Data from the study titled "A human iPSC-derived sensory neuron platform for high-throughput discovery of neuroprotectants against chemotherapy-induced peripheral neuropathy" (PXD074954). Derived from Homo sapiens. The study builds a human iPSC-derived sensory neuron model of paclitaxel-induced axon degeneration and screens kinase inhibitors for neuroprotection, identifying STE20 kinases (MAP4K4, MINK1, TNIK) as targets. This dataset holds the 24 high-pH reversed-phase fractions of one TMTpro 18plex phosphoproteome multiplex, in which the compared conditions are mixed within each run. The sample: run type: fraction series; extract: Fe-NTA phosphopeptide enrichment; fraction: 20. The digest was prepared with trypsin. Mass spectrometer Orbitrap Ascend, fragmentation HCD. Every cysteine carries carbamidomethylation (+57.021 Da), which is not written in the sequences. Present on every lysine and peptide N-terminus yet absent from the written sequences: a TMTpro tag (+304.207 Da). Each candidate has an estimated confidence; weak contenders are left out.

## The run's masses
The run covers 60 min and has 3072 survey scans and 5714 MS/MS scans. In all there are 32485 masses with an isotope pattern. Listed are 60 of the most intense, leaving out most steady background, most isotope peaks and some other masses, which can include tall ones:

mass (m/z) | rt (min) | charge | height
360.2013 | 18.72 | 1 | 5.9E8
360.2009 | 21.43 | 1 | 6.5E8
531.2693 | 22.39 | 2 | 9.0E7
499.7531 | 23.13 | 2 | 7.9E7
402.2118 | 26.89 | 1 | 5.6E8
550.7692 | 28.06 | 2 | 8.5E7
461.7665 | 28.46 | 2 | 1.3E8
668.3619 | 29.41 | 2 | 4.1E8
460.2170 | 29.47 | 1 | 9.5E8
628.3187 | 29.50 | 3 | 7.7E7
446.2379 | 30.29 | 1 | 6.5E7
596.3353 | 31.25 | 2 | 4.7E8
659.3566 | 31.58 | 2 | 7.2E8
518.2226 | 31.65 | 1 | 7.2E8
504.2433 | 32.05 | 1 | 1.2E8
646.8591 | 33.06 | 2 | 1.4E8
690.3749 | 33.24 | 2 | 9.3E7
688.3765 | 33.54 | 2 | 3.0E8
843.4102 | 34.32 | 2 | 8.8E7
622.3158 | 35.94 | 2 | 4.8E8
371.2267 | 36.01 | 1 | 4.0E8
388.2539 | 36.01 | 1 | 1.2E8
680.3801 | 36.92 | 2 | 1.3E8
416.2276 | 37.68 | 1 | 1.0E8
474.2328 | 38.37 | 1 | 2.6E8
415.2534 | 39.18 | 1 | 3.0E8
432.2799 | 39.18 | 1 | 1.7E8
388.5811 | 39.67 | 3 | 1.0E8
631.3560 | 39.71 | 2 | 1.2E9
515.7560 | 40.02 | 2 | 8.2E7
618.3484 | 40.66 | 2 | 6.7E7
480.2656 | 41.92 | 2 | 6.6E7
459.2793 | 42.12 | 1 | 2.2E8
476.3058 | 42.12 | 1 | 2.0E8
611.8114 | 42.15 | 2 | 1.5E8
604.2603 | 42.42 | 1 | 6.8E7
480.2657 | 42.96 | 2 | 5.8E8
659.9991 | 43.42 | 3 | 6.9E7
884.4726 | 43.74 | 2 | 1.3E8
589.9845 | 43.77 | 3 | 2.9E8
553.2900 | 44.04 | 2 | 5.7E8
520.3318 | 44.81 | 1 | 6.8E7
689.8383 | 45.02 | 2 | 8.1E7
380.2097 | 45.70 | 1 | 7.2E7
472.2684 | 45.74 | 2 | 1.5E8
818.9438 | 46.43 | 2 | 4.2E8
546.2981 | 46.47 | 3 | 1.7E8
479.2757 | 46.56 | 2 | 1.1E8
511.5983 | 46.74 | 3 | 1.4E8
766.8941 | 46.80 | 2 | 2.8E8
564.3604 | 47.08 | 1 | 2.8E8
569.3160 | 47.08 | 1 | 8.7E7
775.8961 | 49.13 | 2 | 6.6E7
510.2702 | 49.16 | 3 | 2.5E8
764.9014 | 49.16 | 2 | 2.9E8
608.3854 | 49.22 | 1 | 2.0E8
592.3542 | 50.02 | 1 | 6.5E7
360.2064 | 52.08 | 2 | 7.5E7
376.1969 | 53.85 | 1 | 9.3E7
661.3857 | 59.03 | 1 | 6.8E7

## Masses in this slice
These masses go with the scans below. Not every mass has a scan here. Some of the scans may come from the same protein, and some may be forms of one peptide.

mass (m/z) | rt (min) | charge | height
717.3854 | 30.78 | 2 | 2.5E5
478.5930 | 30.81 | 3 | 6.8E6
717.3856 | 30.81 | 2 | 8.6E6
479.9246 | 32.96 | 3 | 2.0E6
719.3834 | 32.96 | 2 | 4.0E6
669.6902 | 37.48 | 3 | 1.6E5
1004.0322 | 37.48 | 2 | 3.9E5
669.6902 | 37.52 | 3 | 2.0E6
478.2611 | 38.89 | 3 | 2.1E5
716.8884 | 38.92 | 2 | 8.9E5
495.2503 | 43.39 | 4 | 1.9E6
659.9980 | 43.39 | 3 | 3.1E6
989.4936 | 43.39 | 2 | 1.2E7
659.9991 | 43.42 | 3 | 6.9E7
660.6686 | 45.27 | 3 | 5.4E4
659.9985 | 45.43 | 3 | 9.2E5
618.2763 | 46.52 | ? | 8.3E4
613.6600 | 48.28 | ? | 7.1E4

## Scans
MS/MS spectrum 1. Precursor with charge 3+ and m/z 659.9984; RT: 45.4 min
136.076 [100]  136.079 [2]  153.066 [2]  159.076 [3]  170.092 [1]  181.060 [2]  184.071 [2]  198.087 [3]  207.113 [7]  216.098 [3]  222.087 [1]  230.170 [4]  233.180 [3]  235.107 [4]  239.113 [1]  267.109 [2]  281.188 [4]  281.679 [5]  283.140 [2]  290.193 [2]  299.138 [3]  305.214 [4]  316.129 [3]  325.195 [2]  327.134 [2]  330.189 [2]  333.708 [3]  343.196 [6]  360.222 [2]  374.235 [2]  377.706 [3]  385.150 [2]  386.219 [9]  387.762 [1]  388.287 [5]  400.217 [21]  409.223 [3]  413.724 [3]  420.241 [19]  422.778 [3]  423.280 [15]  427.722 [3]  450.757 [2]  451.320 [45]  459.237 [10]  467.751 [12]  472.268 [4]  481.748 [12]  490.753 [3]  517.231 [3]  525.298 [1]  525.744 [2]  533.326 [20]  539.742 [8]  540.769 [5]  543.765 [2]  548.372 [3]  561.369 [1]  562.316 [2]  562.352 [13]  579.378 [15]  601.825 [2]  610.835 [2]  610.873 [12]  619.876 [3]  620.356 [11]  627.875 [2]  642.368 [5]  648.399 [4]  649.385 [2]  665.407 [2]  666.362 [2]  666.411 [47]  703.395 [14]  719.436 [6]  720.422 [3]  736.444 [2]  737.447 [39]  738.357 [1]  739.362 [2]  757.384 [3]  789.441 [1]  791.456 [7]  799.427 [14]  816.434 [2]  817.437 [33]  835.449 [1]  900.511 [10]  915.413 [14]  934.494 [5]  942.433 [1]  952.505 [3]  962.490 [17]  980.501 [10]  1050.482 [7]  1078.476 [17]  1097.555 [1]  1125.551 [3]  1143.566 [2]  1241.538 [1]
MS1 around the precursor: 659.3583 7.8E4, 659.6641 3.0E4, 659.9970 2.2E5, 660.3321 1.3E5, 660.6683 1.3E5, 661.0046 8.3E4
Fragment ions:
- Imm-Y, 136.076
- int(AS), 159.076
- int(SQ-H2O), 198.087
- int(YA-CO), 207.113
- int(SQ), 216.098
- int(YA), 235.107
- y_2-NH3++, 281.679
- y_2++, 290.193
- int(YY-CO), 299.138
- intact tag, 305.214
- y_3-NH3++, 325.195
- int(YY), 327.134
- y_3++, 333.708
- y_4-H2O++, 360.222
- b_1, 420.241
- y_5++, 450.757
- y_1, 451.320
- b_2, 533.326
- y_2-H2O, 561.369
- y_2-NH3, 562.352
- y_2, 579.378
- b_3, 620.356
- y_3-H2O, 648.399
- y_3-NH3, 649.385
- y_3, 666.411
- b_4-H3PO4, 703.395
- y_4-H2O, 719.436
- y_4-NH3, 720.422
- y_4, 737.447
- b_5-H3PO4, 817.437
- y_5, 900.511
- b_5, 915.413
- b_6-H3PO4, 980.501
- a_6, 1050.482
- b_6, 1078.476
- b_7-H3PO4, 1143.566
- b_7, 1241.538
Best match: DIST[Phospho]NYYASQK
Confidence in the match: probable, 95%
Could also be: n/a
Source protein: Endoplasmin (HSP90B1, P14625)

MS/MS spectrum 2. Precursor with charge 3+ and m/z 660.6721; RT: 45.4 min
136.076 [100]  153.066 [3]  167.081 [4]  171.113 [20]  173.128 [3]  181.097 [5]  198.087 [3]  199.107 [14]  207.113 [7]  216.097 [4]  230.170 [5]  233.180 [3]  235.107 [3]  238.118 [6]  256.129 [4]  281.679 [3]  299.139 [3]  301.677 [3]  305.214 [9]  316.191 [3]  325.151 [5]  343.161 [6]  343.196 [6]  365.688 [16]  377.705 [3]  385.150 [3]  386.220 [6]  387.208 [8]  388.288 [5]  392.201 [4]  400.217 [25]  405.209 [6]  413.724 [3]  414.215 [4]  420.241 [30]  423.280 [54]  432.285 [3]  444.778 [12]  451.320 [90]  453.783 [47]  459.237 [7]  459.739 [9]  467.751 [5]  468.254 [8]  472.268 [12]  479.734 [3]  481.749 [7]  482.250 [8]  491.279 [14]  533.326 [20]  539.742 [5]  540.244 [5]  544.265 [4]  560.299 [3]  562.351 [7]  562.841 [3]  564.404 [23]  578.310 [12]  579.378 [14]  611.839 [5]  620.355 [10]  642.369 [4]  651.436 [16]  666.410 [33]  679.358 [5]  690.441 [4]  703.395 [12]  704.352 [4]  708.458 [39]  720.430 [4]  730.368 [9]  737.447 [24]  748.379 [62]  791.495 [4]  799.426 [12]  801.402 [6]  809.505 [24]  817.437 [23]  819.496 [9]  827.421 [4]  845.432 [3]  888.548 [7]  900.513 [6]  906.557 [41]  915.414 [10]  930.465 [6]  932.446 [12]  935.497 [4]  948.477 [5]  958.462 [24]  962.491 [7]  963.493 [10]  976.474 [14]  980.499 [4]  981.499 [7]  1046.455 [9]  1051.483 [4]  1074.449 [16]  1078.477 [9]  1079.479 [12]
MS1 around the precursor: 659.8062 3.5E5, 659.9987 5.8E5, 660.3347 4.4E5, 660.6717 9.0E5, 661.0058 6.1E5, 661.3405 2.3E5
Fragment ions:
- int(PTG-H2O), 238.118
- int(PTG), 256.129
- intact tag, 305.214
- int(PTGS), 343.161
- b_1, 420.241
- y_6-H2O++, 444.778
- y_1, 451.320
- y_6++, 453.783
- b_2, 491.279
- b_3-H2O, 560.299
- y_2, 564.404
- b_3, 578.310
- y_3, 651.436
- b_4, 679.358
- y_4-H2O, 690.441
- y_4, 708.458
- b_5-H3PO4, 748.379
- y_5-H2O, 791.495
- y_5, 809.505
- b_6-H3PO4, 845.432
- y_6-H2O, 888.548
- y_6, 906.557
- b_7-H3PO4, 976.474
- a_7, 1046.455
- b_7, 1074.449
Best match: DASTS[Phospho]PMPTGSLK
Confidence in the match: secure, 98%
Could also be: n/a
Source protein: Protein hinderin (KIAA1328, Q86T90)

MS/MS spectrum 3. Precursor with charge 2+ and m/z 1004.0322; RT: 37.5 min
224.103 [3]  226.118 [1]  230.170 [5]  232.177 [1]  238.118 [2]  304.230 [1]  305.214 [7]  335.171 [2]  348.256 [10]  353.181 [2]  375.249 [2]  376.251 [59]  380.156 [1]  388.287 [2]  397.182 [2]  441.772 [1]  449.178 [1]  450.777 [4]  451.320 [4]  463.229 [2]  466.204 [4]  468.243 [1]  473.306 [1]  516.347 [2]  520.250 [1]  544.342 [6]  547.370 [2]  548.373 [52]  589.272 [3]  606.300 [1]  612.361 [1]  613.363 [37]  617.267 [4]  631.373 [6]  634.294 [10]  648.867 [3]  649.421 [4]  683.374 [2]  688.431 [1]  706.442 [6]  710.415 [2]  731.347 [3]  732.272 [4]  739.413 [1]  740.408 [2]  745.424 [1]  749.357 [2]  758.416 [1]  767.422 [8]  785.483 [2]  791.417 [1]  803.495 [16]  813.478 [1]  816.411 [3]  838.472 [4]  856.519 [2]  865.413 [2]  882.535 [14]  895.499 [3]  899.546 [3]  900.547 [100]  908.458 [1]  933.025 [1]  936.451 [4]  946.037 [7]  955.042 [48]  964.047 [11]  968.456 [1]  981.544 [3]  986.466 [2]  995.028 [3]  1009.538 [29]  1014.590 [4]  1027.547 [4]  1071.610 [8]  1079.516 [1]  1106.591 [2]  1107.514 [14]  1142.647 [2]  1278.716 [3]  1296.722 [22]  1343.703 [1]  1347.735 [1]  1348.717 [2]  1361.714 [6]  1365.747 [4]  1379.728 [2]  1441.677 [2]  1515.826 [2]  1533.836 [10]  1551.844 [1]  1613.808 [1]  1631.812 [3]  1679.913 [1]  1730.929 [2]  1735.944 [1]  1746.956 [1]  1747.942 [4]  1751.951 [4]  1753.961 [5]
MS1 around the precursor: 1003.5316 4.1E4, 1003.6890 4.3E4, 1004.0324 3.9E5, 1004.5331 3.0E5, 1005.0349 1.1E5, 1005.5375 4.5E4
Fragment ions:
- int(PGA), 226.118
- intact tag, 305.214
- a_1, 348.256
- int(PPGT), 353.181
- b_1, 376.251
- int(PGAGN), 397.182
- y_1, 451.320
- b_2, 473.306
- a_3, 516.347
- b_3, 544.342
- y_2, 548.373
- b_4-H3PO4, 613.363
- y_11++, 648.867
- y_3, 649.421
- y_12-H3PO4++, 683.374
- y_4-H2O, 688.431
- y_4, 706.442
- b_5-H3PO4, 710.415
- y_14-H3PO4++, 767.422
- y_5-H2O, 785.483
- y_5, 803.495
- y_14++, 816.411
- b_7-H3PO4, 838.472
- b_6, 865.413
- y_6-H2O, 882.535
- b_8-H3PO4, 895.499
- y_6, 900.547
- a_7, 908.458
- b_7, 936.451
- precursor-H3PO4++, 955.042
- precursor-H2O++, 995.028
- b_9-H3PO4, 1009.538
- y_7, 1014.590
- y_8, 1071.610
- a_9, 1079.516
- b_10-H3PO4, 1106.591
- b_9, 1107.514
- y_9, 1142.647
- y_11-H2O, 1278.716
- y_11, 1296.722
- b_13-H3PO4, 1361.714
- y_12-H3PO4, 1365.747
- b_13-H2O, 1441.677
- y_14-H3PO4, 1533.836
- y_14-H2O, 1613.808
- y_14, 1631.812
Best match: APAS[Phospho]PGAGNPPGTPK
Confidence in the match: secure, 99%
Could also be: n/a
Source protein: Zinc finger protein 608 (ZNF608, Q9ULD9)

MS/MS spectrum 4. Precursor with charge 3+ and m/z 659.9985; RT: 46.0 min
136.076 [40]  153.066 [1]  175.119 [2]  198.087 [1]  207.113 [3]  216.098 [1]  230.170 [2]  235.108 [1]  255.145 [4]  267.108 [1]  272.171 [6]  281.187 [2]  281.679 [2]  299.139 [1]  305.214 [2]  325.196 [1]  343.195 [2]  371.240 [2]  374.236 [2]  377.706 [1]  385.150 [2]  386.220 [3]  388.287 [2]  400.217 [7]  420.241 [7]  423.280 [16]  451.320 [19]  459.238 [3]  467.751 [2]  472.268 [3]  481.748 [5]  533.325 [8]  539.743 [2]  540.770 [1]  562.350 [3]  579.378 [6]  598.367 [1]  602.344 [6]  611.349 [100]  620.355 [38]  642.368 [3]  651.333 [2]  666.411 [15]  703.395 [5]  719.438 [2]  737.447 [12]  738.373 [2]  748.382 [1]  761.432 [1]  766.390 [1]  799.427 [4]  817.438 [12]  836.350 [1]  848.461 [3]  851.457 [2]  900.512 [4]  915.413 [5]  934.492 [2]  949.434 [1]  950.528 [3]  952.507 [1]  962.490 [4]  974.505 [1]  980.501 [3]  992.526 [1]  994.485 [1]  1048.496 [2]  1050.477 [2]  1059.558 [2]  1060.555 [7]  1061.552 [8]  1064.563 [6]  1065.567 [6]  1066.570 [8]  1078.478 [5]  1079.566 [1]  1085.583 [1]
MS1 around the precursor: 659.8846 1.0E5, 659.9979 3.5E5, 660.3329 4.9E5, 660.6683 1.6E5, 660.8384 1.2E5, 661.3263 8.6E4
Same precursor as scan 1. Recurring here: that scan's b_3, b_5, b_6, y_1, y_2, y_3, y_4 and y_5.
Fragment ions:
- Imm-Y, 136.076
- int(SQ-H2O), 198.087
- int(YA-CO), 207.113
- int(SQ), 216.098
- int(YA), 235.108
- y_2-NH3++, 281.679
- intact tag, 305.214
- y_3-NH3++, 325.196
- b_1, 420.241
- y_1, 451.320
- b_2, 533.325
- y_2-NH3, 562.350
- y_2, 579.378
- b_3-H2O, 602.344
- b_3, 620.355
- y_3, 666.411
- b_4-H3PO4, 703.395
- y_4-H2O, 719.438
- y_4, 737.447
- b_5-H3PO4, 817.438
- y_5, 900.512
- b_5, 915.413
- b_6-H3PO4, 980.501
- a_6, 1050.477
- b_6, 1078.478
Best match: DIST[Phospho]NYYASQK
Confidence in the match: uncertain, 55%
Could also be: DIS[Phospho]TNYYASQK [uncertain, 45%]
Source protein: Endoplasmin (HSP90B1, P14625)

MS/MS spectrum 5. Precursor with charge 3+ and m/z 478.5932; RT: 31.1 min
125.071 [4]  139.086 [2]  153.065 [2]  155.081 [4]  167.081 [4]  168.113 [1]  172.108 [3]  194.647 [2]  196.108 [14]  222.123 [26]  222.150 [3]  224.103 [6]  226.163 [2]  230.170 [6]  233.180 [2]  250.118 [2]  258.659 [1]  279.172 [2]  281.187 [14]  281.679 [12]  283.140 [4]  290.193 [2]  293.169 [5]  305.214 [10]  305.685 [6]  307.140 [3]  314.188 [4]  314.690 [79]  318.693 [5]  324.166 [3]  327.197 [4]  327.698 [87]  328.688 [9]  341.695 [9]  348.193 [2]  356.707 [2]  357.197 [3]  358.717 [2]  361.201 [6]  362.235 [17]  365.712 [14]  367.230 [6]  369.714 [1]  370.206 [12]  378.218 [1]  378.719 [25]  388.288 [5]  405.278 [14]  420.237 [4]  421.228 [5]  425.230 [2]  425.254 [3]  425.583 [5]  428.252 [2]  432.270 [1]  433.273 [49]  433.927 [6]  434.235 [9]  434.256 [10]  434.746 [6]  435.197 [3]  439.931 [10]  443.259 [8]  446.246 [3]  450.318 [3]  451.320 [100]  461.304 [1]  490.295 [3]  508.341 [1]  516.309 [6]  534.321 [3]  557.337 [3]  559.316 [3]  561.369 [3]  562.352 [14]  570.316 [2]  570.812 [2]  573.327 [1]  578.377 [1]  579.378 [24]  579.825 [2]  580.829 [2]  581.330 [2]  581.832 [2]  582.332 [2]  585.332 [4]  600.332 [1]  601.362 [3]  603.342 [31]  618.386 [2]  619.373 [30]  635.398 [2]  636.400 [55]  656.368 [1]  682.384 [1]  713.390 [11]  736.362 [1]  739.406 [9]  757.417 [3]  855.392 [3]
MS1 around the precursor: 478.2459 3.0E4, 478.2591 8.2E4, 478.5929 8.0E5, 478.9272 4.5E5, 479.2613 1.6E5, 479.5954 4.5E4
Fragment ions:
- int(PG), 155.081
- y_1++, 226.163
- y_2-NH3++, 281.679
- int(PGQ), 283.140
- y_2++, 290.193
- intact tag, 305.214
- y_4-NH3++, 358.717
- b_1, 362.235
- y_4++, 367.230
- a_2, 405.278
- b_2, 433.273
- y_1, 451.320
- b_3-H2O, 516.309
- b_3, 534.321
- y_2-H2O, 561.369
- y_2-NH3, 562.352
- y_2, 579.378
- b_4-H3PO4, 603.342
- y_3-H2O, 618.386
- y_3-NH3, 619.373
- y_3, 636.400
- b_6-H3PO4, 757.417
- b_6, 855.392
Best match: GATS[Phospho]PGQK
Confidence in the match: probable, 95%
Could also be: GAT[Phospho]SPGQK [outside chance, 5%]
Source protein: WD repeat-containing protein 43 (WDR43, Q15061)

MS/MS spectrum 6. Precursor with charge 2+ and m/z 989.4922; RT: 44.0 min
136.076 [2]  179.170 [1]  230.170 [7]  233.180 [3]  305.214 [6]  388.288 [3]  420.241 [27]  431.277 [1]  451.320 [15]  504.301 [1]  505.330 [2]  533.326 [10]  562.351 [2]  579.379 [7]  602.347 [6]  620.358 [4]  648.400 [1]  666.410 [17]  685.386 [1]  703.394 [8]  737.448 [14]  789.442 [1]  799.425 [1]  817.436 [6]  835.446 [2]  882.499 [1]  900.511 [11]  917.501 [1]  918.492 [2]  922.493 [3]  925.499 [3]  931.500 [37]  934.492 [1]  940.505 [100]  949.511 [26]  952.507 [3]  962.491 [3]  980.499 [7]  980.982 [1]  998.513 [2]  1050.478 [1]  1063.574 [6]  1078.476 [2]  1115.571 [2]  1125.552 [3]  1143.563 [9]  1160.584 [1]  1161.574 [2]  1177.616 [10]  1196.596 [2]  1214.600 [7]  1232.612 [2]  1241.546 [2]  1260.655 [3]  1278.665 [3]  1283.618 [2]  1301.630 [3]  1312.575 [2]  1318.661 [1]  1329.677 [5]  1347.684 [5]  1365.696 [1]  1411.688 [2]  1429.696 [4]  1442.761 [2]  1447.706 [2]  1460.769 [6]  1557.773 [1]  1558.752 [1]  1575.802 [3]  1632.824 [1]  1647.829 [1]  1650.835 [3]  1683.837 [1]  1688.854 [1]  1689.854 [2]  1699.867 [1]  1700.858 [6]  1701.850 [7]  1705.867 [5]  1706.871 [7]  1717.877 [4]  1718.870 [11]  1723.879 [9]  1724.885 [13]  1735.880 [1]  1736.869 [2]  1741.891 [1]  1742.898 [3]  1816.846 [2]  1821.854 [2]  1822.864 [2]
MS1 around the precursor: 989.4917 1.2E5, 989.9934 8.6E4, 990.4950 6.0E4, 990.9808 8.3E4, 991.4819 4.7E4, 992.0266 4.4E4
The same neutral mass as scan 1, in a different charge state. Recurring here: scan 1's b_3, b_6, b_7, y_1, y_2, y_3, y_4 and y_5.
Fragment ions:
- Imm-Y, 136.076
- intact tag, 305.214
- b_1, 420.241
- y_1, 451.320
- a_2, 505.330
- b_2, 533.326
- y_2-NH3, 562.351
- y_2, 579.379
- b_3-H2O, 602.347
- b_3, 620.358
- y_3-H2O, 648.400
- y_3, 666.410
- b_4-H3PO4, 703.394
- y_4, 737.448
- b_5-H3PO4, 817.436
- y_5-H2O, 882.499
- y_5, 900.511
- precursor-H3PO4++, 940.505
- precursor-NH3++, 980.982
- a_6, 1050.478
- y_6, 1063.574
- b_6, 1078.476
- b_7-H3PO4, 1143.563
- y_7-NH3, 1160.584
- y_7, 1177.616
- b_8-H3PO4, 1214.600
- b_7, 1241.546
- y_8-H3PO4, 1260.655
- b_9-H3PO4, 1301.630
- b_8, 1312.575
- y_9-H3PO4, 1347.684
- b_10-H3PO4, 1429.696
- y_10-H3PO4, 1460.769
- y_10, 1558.752
Best match: DIST[Phospho]NYYASQK
Confidence in the match: uncertain, 55%
Could also be: DIS[Phospho]TNYYASQK [uncertain, 45%]
Source protein: Endoplasmin (HSP90B1, P14625)

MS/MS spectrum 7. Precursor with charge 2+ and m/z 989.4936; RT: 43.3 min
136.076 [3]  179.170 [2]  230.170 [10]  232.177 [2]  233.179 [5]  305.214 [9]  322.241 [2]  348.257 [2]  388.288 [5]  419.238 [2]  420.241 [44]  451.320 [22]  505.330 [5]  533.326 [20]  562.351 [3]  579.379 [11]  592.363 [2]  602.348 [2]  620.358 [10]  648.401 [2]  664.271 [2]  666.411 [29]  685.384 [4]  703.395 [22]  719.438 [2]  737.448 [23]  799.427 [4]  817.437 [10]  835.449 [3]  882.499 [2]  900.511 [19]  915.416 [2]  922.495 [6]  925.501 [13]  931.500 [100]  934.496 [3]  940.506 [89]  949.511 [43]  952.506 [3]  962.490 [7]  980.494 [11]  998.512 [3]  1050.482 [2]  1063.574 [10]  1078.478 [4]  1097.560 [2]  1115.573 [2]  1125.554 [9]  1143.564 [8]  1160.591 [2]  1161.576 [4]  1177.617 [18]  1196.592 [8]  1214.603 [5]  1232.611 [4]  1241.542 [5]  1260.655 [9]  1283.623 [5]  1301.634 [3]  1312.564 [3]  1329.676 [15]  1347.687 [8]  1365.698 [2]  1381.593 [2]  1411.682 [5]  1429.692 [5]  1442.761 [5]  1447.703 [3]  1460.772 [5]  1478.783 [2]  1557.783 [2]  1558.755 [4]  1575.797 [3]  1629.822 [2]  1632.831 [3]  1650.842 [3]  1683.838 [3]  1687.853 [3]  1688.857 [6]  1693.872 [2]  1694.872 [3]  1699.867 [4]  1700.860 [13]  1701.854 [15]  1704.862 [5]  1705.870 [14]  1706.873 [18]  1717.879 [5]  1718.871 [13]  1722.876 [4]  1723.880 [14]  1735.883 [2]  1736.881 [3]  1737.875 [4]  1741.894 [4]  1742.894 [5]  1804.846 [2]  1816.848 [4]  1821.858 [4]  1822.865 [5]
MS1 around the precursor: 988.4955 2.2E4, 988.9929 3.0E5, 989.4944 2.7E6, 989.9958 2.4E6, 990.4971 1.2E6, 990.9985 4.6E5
The same neutral mass as scan 1, at another charge, but 2 min earlier. Shared peaks include that scan's b_5, b_6, b_7, y_1, y_2, y_3, y_4 and y_5.
Fragment ions:
- Imm-Y, 136.076
- intact tag, 305.214
- b_1, 420.241
- y_1, 451.320
- a_2, 505.330
- b_2, 533.326
- y_2-NH3, 562.351
- y_2, 579.379
- a_3, 592.363
- b_3-H2O, 602.348
- b_3, 620.358
- y_3-H2O, 648.401
- y_3, 666.411
- b_4-H3PO4, 703.395
- y_4-H2O, 719.438
- y_4, 737.448
- b_5-H3PO4, 817.437
- y_5-H2O, 882.499
- y_5, 900.511
- b_5, 915.416
- precursor-H3PO4++, 940.506
- precursor-H2O++, 980.494
- a_6, 1050.482
- y_6, 1063.574
- b_6, 1078.478
- b_7-H3PO4, 1143.564
- y_7-NH3, 1160.591
- y_7, 1177.617
- b_8-H3PO4, 1214.603
- b_7, 1241.542
- y_8-H3PO4, 1260.655
- b_9-H3PO4, 1301.634
- y_9-H3PO4, 1347.687
- b_9-H2O, 1381.593
- b_10-H3PO4, 1429.692
- y_10-H3PO4, 1460.772
- y_10, 1558.755
Best match: DIST[Phospho]NYYASQK
Confidence in the match: secure, 99%
Could also be: n/a
Source protein: Endoplasmin (HSP90B1, P14625)

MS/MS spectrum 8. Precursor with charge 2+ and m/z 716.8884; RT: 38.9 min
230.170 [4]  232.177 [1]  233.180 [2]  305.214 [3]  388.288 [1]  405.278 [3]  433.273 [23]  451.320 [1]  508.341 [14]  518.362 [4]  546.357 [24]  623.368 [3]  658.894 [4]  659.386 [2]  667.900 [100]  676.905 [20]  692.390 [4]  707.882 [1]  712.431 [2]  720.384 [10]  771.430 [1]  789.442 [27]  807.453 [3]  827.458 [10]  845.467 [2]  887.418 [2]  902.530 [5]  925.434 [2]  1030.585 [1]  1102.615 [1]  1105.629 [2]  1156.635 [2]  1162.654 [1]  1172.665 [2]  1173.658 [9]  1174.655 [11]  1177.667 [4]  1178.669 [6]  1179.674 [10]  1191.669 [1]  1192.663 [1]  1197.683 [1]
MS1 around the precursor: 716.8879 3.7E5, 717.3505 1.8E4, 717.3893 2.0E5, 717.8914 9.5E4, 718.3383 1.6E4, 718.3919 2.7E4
Fragment ions:
- intact tag, 305.214
- a_1, 405.278
- b_1, 433.273
- y_1, 451.320
- y_2, 508.341
- a_2, 518.362
- b_2, 546.357
- y_3, 623.368
- precursor-H3PO4++, 667.900
- y_4-H3PO4, 692.390
- precursor-H2O++, 707.882
- b_4-H3PO4, 712.431
- y_5-H3PO4, 789.442
- b_5-H3PO4, 827.458
- y_5, 887.418
- y_6-H3PO4, 902.530
- b_5, 925.434
Best match: QLPS[Phospho]DGK
Confidence in the match: secure, 99%
Could also be: n/a
Source protein: ATP-binding cassette sub-family C member 4 (ABCC4, O15439)

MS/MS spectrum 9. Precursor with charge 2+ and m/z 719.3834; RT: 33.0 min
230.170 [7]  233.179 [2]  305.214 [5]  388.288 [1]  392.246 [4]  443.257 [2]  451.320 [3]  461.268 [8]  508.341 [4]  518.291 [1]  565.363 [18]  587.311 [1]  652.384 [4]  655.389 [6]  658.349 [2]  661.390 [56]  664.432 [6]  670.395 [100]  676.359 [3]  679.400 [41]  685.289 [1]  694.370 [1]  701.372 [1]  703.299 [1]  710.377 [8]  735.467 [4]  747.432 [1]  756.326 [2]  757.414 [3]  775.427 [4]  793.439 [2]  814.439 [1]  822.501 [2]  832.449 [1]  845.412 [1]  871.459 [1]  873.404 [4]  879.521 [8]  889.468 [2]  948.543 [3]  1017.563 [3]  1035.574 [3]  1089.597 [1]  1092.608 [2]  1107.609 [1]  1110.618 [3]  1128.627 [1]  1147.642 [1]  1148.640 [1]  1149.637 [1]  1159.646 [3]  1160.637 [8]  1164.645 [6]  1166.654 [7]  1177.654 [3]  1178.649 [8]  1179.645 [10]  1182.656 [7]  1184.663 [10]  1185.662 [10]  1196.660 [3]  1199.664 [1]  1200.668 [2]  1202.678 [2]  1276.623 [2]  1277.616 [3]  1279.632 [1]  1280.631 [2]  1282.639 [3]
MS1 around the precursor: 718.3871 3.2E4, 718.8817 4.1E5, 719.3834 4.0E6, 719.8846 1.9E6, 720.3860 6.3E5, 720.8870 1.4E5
Fragment ions:
- intact tag, 305.214
- b_1, 392.246
- y_1, 451.320
- b_2-H3PO4, 461.268
- y_2, 508.341
- b_3-H3PO4, 518.291
- y_3, 565.363
- y_4, 664.432
- precursor-H3PO4++, 670.395
- b_5-H3PO4, 676.359
- b_4-H2O, 685.289
- b_4, 703.299
- precursor-H2O++, 710.377
- y_5, 735.467
- b_5-H2O, 756.326
- b_6-H3PO4, 775.427
- y_6, 822.501
- b_7-H3PO4, 832.449
- a_6, 845.412
- b_6, 873.404
- y_7, 879.521
- b_8-H3PO4, 889.468
- y_8-H3PO4, 948.543
Best match: SS[Phospho]GSAVGGK
Confidence in the match: secure, 98%
Could also be: n/a
Source protein: MAP/microtubule affinity-regulating kinase 3 (MARK3, P27448)

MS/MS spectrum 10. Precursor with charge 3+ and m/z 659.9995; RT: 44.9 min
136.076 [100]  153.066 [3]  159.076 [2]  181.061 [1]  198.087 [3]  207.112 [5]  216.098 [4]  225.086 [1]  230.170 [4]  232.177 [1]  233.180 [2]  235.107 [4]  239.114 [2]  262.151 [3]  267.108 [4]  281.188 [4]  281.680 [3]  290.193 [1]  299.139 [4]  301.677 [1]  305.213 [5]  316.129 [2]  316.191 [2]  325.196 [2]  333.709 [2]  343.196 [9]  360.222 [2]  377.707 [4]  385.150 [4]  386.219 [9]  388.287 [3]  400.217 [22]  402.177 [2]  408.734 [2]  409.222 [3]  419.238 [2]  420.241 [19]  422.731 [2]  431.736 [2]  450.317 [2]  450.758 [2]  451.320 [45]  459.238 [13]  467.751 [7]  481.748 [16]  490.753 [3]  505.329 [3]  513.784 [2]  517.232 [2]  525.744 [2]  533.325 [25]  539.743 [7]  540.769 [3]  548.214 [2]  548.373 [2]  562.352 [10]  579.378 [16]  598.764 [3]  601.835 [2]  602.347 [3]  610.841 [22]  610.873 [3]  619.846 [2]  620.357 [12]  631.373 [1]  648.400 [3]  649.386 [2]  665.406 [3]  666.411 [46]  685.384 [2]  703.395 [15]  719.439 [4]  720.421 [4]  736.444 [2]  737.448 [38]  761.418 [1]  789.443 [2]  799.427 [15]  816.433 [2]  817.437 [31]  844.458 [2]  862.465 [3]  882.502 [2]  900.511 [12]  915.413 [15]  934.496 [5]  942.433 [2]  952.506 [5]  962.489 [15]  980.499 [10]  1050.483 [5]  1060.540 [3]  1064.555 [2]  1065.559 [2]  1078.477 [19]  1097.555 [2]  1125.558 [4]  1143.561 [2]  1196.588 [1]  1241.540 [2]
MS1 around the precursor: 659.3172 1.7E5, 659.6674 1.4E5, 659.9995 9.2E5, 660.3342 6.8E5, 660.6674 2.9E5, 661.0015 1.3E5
Same precursor as scan 1. Recurring here: that scan's y_1, y_2, y_2++, y_3, y_3++, y_4, y_5 and y_5++.
Fragment ions:
- Imm-Y, 136.076
- int(AS), 159.076
- int(SQ-H2O), 198.087
- int(YA-CO), 207.112
- int(SQ), 216.098
- int(YA), 235.107
- y_2-NH3++, 281.680
- y_2++, 290.193
- intact tag, 305.213
- y_3-NH3++, 325.196
- y_3++, 333.709
- y_4-H2O++, 360.222
- b_1, 420.241
- y_5++, 450.758
- y_1, 451.320
- a_2, 505.329
- b_2, 533.325
- y_2-NH3, 562.352
- y_2, 579.378
- b_3-H2O, 602.347
- b_3, 620.357
- y_3-H2O, 648.400
- y_3-NH3, 649.386
- y_3, 666.411
- b_4-H3PO4, 703.395
- y_4-H2O, 719.439
- y_4-NH3, 720.421
- y_4, 737.448
- b_5-H3PO4, 817.437
- y_5-H2O, 882.502
- y_5, 900.511
- b_5, 915.413
- b_6-H3PO4, 980.499
- a_6, 1050.483
- b_6, 1078.477
- b_7-H3PO4, 1143.561
- b_7, 1241.540
Best match: DIST[Phospho]NYYASQK
Confidence in the match: probable, 85%
Could also be: DIS[Phospho]TNYYASQK [outside chance, 10%]
Source protein: Endoplasmin (HSP90B1, P14625)

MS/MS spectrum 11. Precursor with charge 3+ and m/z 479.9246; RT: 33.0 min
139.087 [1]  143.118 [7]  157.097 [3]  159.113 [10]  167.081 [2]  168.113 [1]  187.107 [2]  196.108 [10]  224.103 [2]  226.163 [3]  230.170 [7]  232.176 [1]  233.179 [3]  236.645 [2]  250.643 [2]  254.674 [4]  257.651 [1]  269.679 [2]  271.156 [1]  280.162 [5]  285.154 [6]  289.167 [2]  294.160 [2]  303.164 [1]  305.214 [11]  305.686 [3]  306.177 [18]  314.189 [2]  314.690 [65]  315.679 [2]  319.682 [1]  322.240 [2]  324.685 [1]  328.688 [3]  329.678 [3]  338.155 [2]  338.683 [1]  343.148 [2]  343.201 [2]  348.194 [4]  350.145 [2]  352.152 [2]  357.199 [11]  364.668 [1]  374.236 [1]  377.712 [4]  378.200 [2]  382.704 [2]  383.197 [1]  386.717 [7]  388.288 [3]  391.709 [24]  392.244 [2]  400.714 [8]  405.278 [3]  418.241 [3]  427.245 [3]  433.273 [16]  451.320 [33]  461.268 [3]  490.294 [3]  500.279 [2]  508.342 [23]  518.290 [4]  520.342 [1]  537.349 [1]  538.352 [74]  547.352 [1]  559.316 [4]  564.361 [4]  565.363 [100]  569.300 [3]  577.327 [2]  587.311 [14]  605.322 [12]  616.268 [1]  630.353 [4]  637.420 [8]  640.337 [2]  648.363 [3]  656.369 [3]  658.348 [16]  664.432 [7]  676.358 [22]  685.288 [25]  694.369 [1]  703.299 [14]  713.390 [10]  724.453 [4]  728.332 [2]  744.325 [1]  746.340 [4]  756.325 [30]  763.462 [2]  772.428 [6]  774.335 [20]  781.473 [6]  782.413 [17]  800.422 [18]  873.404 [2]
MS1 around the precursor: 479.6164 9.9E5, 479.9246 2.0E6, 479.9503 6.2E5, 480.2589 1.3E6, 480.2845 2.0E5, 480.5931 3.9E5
The same neutral mass as scan 9, in a different charge state and at about the same time. The peaks in common include that scan's b_1, b_4, b_6, y_1, y_2, y_3 and y_4.
Fragment ions:
- y_1++, 226.163
- y_2++, 254.674
- int(AVGG), 285.154
- intact tag, 305.214
- b_1, 392.244
- y_1, 451.320
- b_2-H3PO4, 461.268
- y_2, 508.342
- b_3-H3PO4, 518.290
- y_3-H2O, 547.352
- y_3, 565.363
- b_4-H3PO4, 605.322
- b_3, 616.268
- y_4, 664.432
- b_5-H3PO4, 676.358
- b_4-H2O, 685.288
- b_4, 703.299
- a_5, 746.340
- b_5-H2O, 756.325
- b_5, 774.335
- b_6, 873.404
Best match: SS[Phospho]GSAVGGK
Confidence in the match: probable, 95%
Could also be: n/a
Source protein: MAP/microtubule affinity-regulating kinase 3 (MARK3, P27448)

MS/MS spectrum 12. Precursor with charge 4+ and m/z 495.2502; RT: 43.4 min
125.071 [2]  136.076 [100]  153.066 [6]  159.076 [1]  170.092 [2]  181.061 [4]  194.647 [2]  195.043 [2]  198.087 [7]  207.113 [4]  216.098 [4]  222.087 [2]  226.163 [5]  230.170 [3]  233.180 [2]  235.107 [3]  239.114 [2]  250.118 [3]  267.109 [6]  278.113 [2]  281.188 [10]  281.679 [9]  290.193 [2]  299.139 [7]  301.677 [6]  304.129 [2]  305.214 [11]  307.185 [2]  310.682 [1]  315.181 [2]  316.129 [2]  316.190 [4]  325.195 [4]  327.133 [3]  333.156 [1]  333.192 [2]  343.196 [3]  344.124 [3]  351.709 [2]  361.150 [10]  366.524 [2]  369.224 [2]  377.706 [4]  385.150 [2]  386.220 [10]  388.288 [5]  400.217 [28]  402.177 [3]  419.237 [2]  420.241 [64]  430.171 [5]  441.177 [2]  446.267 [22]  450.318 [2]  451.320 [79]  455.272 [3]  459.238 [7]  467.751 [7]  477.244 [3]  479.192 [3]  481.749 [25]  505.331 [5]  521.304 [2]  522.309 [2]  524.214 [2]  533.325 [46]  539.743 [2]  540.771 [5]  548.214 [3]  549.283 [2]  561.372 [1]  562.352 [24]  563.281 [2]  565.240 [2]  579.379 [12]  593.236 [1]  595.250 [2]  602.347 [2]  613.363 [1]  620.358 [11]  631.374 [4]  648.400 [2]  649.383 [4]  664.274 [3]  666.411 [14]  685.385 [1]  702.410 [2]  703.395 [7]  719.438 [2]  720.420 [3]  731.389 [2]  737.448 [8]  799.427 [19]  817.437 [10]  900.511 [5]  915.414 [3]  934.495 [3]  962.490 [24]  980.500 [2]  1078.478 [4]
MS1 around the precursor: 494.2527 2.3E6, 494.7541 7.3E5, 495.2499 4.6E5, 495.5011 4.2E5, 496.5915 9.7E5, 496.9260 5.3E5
Same neutral mass as scan 7, at another charge and at about the same time. The peaks in common include scan 7's b_3, b_5, b_6, y_1, y_2, y_3, y_4 and y_5.
Fragment ions:
- Imm-Y, 136.076
- int(AS), 159.076
- int(SQ-H2O), 198.087
- int(YA-CO), 207.113
- int(SQ), 216.098
- y_1++, 226.163
- int(YA), 235.107
- int(NY-CO), 250.118
- int(NY), 278.113
- y_2-NH3++, 281.679
- y_2++, 290.193
- int(YY-CO), 299.139
- intact tag, 305.214
- y_3-NH3++, 325.195
- int(YY), 327.133
- y_4++, 369.224
- b_1, 420.241
- int(NYY), 441.177
- y_1, 451.320
- a_2, 505.331
- b_2, 533.325
- y_2-H2O, 561.372
- y_2-NH3, 562.352
- y_2, 579.379
- b_3-H2O, 602.347
- b_3, 620.358
- y_3-H2O, 648.400
- y_3-NH3, 649.383
- y_3, 666.411
- b_4-H3PO4, 703.395
- y_4-H2O, 719.438
- y_4-NH3, 720.420
- y_4, 737.448
- b_5-H3PO4, 817.437
- y_5, 900.511
- b_5, 915.414
- b_6-H3PO4, 980.500
- b_6, 1078.478
Best match: DIST[Phospho]NYYASQK
Confidence in the match: probable, 90%
Could also be: DIS[Phospho]TNYYASQK [outside chance, 5%]
Source protein: Endoplasmin (HSP90B1, P14625)

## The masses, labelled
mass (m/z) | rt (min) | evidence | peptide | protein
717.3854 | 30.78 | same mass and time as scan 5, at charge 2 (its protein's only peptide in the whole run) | GATS[Phospho]PGQK (site uncertain) | WDR43 (rests on one peptide)
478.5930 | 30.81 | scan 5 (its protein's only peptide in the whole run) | GATS[Phospho]PGQK (site uncertain) | WDR43 (rests on one peptide)
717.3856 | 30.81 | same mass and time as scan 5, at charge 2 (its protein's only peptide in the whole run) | GATS[Phospho]PGQK (site uncertain) | WDR43 (rests on one peptide)
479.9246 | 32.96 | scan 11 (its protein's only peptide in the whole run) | SS[Phospho]GSAVGGK | MARK3 (rests on one peptide)
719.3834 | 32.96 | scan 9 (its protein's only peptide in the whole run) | SS[Phospho]GSAVGGK | MARK3 (rests on one peptide)
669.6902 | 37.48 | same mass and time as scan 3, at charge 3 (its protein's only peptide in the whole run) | APAS[Phospho]PGAGNPPGTPK | ZNF608 (rests on one peptide)
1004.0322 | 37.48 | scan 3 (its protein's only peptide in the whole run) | APAS[Phospho]PGAGNPPGTPK | ZNF608 (rests on one peptide)
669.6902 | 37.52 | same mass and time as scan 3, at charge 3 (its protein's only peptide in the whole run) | APAS[Phospho]PGAGNPPGTPK | ZNF608 (rests on one peptide)
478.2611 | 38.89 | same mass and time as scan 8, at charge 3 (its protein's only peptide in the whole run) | QLPS[Phospho]DGK | ABCC4 (rests on one peptide)
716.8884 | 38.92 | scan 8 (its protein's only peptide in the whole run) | QLPS[Phospho]DGK | ABCC4 (rests on one peptide)
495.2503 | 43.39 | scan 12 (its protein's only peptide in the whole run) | DIST[Phospho]NYYASQK (site uncertain) | HSP90B1 (rests on one peptide)
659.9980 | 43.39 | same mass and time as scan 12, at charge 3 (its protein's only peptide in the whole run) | DIST[Phospho]NYYASQK (site uncertain) | HSP90B1 (rests on one peptide)
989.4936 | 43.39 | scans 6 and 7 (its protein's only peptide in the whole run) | DIST[Phospho]NYYASQK | HSP90B1 (rests on one peptide)
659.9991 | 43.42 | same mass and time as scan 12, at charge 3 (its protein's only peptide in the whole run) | DIST[Phospho]NYYASQK (site uncertain) | HSP90B1 (rests on one peptide)
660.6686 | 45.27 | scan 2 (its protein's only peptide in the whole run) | DASTS[Phospho]PMPTGSLK | KIAA1328 (rests on one peptide)
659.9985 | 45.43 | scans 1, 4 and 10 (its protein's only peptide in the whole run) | DIST[Phospho]NYYASQK | HSP90B1 (rests on one peptide)
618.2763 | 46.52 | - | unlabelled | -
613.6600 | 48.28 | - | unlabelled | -